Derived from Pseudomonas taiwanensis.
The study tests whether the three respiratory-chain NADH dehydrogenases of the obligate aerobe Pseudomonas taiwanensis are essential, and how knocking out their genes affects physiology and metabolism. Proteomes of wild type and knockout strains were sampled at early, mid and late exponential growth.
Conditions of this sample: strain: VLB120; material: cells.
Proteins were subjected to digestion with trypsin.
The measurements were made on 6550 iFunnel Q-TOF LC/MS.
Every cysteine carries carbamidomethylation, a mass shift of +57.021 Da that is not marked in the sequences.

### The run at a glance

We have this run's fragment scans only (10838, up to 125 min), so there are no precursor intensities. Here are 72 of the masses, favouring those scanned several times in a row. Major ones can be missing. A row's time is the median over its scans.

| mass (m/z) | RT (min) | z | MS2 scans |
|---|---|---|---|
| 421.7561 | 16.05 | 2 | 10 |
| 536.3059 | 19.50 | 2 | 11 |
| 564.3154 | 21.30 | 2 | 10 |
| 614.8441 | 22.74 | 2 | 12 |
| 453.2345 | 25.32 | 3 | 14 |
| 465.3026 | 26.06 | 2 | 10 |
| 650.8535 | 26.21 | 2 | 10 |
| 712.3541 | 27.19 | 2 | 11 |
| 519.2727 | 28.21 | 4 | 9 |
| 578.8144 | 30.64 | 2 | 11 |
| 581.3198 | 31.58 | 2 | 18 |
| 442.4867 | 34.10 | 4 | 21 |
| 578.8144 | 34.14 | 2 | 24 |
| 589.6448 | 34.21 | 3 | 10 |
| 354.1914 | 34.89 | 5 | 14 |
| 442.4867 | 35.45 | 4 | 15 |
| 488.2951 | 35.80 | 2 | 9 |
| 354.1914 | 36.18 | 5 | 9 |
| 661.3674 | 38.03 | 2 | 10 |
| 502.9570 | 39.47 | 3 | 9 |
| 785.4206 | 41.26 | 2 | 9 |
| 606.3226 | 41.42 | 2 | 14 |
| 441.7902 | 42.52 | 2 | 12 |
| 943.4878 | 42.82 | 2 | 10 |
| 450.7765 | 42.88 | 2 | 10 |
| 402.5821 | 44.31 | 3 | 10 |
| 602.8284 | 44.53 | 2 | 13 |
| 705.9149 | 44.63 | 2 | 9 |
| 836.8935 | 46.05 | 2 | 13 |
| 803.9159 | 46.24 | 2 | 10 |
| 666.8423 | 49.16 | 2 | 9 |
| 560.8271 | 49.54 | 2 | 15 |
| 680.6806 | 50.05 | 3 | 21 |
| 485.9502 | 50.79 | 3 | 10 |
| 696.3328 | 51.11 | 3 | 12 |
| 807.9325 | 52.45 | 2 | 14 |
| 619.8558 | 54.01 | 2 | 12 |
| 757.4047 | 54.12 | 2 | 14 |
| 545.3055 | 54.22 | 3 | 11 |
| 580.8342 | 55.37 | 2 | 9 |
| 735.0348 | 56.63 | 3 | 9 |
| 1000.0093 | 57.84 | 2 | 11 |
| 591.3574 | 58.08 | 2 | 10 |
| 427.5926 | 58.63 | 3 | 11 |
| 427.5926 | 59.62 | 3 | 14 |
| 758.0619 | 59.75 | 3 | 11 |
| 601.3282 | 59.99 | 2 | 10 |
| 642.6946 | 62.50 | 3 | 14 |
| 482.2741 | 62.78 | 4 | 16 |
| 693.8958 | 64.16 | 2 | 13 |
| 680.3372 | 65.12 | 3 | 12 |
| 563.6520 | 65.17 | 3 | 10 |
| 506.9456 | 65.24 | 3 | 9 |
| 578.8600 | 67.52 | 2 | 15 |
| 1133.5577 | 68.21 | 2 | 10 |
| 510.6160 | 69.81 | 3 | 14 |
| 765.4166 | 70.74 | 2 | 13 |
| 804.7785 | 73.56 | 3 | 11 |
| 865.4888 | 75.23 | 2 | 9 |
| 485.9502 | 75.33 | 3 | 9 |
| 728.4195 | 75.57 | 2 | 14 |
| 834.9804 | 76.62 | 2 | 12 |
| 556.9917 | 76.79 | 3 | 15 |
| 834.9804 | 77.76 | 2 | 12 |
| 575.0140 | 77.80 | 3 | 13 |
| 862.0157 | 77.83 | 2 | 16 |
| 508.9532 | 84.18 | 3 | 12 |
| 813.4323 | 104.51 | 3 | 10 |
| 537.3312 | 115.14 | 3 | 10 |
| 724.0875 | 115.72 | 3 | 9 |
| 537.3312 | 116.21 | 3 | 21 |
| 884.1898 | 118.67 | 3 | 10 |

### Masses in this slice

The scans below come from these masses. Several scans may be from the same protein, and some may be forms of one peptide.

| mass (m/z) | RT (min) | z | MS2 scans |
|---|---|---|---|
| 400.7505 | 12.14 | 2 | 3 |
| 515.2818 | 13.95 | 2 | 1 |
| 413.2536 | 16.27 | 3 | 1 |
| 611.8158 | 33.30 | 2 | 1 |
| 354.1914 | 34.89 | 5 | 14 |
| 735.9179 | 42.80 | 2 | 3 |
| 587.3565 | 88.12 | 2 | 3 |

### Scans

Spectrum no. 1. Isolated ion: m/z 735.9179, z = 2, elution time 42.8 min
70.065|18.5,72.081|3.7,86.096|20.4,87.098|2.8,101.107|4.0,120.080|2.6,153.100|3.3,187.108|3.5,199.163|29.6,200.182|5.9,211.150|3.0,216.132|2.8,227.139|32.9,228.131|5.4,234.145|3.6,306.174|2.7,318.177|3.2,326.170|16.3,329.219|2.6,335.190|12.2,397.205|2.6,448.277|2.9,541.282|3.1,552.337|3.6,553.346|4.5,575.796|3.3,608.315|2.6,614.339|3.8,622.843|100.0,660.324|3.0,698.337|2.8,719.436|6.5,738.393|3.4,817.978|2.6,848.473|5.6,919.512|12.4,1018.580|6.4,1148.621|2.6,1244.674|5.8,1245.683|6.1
Explained peaks: {"immonium P": 70.07, "immonium V": 72.08, "immonium L/I": 86.10, "immonium L/I 13C": 87.10, "immonium K": 101.11, "y2-H2O": 216.13, "y2": 234.15, "internal-PEV": 326.17, "y3": 335.19, "internal-PEVA": 397.21, "y4": 448.28, "b5": 552.34, "y12 2+": 622.84, "y7": 719.44, "y8": 848.47, "y9": 919.51, "y10": 1018.58, "y12": 1244.67, "y12 13C": 1245.68}
What it could be:
* LLPEVAEGTLITSK, 99%
From: OprD family porin (HU747_19385, A0ABR6VB70)

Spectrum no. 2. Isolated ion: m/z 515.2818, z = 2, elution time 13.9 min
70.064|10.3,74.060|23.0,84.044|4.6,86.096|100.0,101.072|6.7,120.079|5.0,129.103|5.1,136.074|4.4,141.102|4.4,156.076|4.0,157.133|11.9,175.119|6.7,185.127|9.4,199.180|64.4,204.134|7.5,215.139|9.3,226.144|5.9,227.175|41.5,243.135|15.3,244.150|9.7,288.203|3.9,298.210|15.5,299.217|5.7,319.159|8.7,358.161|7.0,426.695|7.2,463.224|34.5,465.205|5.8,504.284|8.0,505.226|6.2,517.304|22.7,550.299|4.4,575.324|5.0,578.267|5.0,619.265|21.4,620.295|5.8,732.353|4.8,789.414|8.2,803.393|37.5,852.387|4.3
Explained peaks: {"immonium L/I": 86.10, "y1-H2O": 129.10, "internal-IA-CO": 157.13, "internal-IA": 185.13, "a2": 199.18, "y2": 204.13, "b2": 227.18, "b3": 298.21, "y3": 319.16, "y7-NH3 2+": 358.16, "y5": 505.23, "y6": 619.27, "y7": 732.35, "y8": 803.39}
What it could be:
* LIAINADN[Deamidated]GK, 98%
From: Glucose/quinate/shikimate family membrane-bound PQQ-dependent dehydrogenase (HU747_14525, A0ABR6V8K7)

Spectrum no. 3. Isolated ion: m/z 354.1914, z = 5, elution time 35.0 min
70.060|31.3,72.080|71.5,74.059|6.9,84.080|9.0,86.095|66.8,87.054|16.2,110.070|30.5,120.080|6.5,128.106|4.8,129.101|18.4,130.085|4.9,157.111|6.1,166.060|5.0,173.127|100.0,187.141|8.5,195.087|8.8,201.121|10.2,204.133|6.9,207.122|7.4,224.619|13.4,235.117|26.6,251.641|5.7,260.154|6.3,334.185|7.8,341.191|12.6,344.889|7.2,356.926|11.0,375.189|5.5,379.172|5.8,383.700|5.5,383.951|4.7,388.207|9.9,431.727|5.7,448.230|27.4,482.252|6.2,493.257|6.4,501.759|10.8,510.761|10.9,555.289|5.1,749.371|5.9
Explained peaks: {"immonium V": 72.08, "y1 2+": 74.06, "immonium K-NH3": 84.08, "immonium L/I": 86.10, "immonium N": 87.05, "immonium H": 110.07, "y1-H2O": 129.10, "y1-NH3": 130.09, "a2": 173.13, "internal-GH": 195.09, "b2": 201.12, "y2": 204.13, "internal-PH-CO": 207.12, "internal-PH": 235.12, "internal-PHV": 334.19, "y3": 341.19, "y7 2+": 375.19, "y8 2+": 431.73, "internal-PHVN": 448.23, "y9 2+": 482.25, "y10-H2O 2+": 501.76, "y10 2+": 510.76, "y5": 555.29, "y7": 749.37}
What it could be:
* SLPHVNVGTIGHVDHGK, 99%
From: Elongation factor Tu (tuf, A0A7L9GI00)

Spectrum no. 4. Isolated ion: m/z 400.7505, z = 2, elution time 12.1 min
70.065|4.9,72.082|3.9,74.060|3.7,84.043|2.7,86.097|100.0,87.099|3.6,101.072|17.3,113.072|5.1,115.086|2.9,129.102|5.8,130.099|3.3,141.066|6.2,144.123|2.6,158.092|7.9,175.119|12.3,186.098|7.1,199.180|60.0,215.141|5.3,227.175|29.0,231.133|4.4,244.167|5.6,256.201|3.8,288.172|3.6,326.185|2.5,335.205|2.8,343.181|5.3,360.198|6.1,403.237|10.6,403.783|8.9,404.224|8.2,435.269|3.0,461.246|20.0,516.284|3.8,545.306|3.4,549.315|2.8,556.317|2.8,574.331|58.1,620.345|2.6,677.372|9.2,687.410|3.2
Explained peaks: {"immonium T": 74.06, "immonium L/I": 86.10, "immonium L/I 13C": 87.10, "y1-NH3": 158.09, "y1": 175.12, "a2": 199.18, "internal-IT": 215.14, "b2": 227.18, "y7-H2O 2+": 335.21, "y4": 360.20, "y5": 461.25, "y6-H2O": 556.32, "y6": 574.33, "y7": 687.41}
What it could be:
* LIITGGAR, 85%

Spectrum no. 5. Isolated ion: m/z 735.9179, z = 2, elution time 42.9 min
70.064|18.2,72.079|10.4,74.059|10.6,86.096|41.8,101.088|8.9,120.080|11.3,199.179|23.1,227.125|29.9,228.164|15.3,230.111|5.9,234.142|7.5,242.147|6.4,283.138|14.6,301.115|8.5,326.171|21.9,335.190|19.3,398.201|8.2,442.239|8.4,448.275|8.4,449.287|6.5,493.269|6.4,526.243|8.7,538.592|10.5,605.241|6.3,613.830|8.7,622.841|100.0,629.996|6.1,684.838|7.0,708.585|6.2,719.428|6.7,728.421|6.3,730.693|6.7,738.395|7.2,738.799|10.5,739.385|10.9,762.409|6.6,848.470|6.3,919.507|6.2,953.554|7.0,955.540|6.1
Same precursor as scan 1 and at about the same time. Shared peaks include scan 1's y2, y3, y4, y7, y8, y9 and y12 2+.
Explained peaks: {"immonium P": 70.06, "immonium V": 72.08, "immonium T": 74.06, "immonium L/I": 86.10, "a2": 199.18, "y2": 234.14, "internal-PEV": 326.17, "y3": 335.19, "y4": 448.28, "y12-H2O 2+": 613.83, "y12 2+": 622.84, "y7": 719.43, "y8": 848.47, "y9": 919.51}
What it could be:
* LLPEVAEGTLITSK, 99%
From: OprD family porin (HU747_19385, A0ABR6VB70)

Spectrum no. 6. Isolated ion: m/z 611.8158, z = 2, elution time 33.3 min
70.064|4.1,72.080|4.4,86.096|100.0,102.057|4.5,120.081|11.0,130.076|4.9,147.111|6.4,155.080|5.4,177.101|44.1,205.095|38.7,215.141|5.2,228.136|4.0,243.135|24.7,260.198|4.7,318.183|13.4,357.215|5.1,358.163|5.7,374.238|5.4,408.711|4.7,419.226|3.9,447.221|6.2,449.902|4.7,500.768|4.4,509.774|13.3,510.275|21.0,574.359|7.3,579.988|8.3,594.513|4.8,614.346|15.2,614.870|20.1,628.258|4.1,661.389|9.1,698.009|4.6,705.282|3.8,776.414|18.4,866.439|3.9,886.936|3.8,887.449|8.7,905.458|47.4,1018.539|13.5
Explained peaks: {"immonium L/I": 86.10, "immonium F": 120.08, "y1": 147.11, "a2": 177.10, "b2": 205.10, "internal-LN": 228.14, "internal-IE": 243.14, "y2": 260.20, "b3": 318.18, "y3-NH3": 357.22, "internal-IED": 358.16, "y3": 374.24, "a4": 419.23, "b4": 447.22, "y9-H2O 2+": 500.77, "y9 2+": 509.77, "y5": 574.36, "y6": 661.39, "y7": 776.41, "y8-H2O": 887.45, "y8": 905.46, "y9": 1018.54}
What it could be:
* GFIEDSSLNLK, 99%
From: OprD family porin (HU747_19385, A0ABR6VB70)

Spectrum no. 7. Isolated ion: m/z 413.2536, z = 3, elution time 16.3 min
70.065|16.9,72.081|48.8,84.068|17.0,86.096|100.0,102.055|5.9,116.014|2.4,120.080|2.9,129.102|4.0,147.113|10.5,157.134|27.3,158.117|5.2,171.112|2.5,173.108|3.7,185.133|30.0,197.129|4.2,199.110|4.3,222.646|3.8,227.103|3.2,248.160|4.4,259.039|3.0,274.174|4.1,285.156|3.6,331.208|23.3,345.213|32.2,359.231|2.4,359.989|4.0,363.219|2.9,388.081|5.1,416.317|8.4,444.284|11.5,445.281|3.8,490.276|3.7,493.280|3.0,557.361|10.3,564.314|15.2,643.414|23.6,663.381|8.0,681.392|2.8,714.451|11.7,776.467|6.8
Explained peaks: {"immonium P": 70.07, "immonium V": 72.08, "immonium L/I": 86.10, "a1": 102.06, "y1-H2O": 129.10, "y1": 147.11, "internal-AV": 171.11, "y3 2+": 173.11, "internal-VP": 197.13, "b4-NH3 2+": 199.11, "y4 2+": 222.65, "y2": 248.16, "y3": 345.21, "y4": 444.28, "b5-H2O": 493.28, "y5": 557.36, "b6-H2O": 564.31, "b7-H2O": 663.38, "b7": 681.39, "b8-H2O": 776.47}
What it could be:
* EGVKPAVIVPTK, 90%
From: Glucose/quinate/shikimate family membrane-bound PQQ-dependent dehydrogenase (HU747_14525, A0ABR6V8K7)

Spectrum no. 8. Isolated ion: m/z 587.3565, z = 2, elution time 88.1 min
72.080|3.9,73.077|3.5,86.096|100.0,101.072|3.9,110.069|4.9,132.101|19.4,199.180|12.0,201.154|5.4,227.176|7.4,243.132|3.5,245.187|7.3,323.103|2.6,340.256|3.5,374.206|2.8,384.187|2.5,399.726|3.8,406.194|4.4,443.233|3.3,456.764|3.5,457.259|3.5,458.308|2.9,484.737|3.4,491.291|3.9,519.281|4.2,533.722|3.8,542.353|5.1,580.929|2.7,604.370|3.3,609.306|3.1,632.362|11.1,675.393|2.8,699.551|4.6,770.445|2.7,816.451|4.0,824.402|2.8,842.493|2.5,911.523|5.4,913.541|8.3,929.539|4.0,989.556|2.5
Explained peaks: {"immonium L/I": 86.10, "y1": 132.10, "a2": 199.18, "b2": 227.18, "internal-LE": 243.13, "y2": 245.19, "b3": 340.26, "internal-YPL": 374.21, "internal-LEY": 406.19, "internal-ILEY": 519.28, "y5": 542.35, "a5": 604.37, "b5": 632.36, "y7-H2O": 816.45, "b7": 842.49, "b8-H2O": 911.52, "b8": 929.54}
What it could be:
* LILEYPLSIL, 99%
From: OprD family porin (HU747_19385, A0ABR6VB70)

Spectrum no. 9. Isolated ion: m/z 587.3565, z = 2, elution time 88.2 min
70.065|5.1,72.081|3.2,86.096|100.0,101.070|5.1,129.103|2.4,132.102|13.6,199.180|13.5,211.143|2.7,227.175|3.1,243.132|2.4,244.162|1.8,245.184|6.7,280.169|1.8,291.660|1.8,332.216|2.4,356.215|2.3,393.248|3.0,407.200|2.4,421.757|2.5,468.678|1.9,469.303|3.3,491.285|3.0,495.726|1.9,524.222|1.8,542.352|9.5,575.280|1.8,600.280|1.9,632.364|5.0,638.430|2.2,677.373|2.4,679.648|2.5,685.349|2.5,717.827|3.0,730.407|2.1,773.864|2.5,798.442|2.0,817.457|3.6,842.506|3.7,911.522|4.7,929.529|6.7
Same precursor as scan 8 and at about the same time. Recurring here: that scan's b2, b5, b7, b8, y1, y2 and y5.
Explained peaks: {"immonium P": 70.07, "immonium L/I": 86.10, "y1": 132.10, "a2": 199.18, "internal-PL": 211.14, "b2": 227.18, "internal-LE": 243.13, "y2": 245.18, "y3": 332.22, "internal-ILE": 356.22, "b4": 469.30, "y5": 542.35, "b5": 632.36, "b7": 842.51, "b8-H2O": 911.52, "b8": 929.53}
What it could be:
* LILEYPLSIL, 99%
From: OprD family porin (HU747_19385, A0ABR6VB70)

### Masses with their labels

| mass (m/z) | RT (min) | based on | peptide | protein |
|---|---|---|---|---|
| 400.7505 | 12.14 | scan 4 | LIITGGAR | - |
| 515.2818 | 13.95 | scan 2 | LIAINADN[Deamidated]GK | Glucose/quinate/shikimate family membrane-bound PQQ-dependent dehydrogenase (A0ABR6V8K7) |
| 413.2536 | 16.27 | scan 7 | EGVKPAVIVPTK | Glucose/quinate/shikimate family membrane-bound PQQ-dependent dehydrogenase (A0ABR6V8K7) |
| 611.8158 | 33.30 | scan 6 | GFIEDSSLNLK | OprD family porin (A0ABR6VB70) |
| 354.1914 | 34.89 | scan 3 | SLPHVNVGTIGHVDHGK | tuf |
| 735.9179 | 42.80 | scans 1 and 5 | LLPEVAEGTLITSK | OprD family porin (A0ABR6VB70) |
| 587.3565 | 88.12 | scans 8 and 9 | LILEYPLSIL | OprD family porin (A0ABR6VB70) |

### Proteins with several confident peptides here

- Scans 1, 5, 6, 8 and 9: 3 peptides of OprD family porin (HU747_19385, A0ABR6VB70). These scans cover residues 31-41, 165-178 and 425-434 of its 434 residues.
- Scans 2 and 7: 2 peptides of Glucose/quinate/shikimate family membrane-bound PQQ-dependent dehydrogenase (HU747_14525, A0ABR6V8K7). These scans cover residues 318-327 and 501-512 of its 803 residues.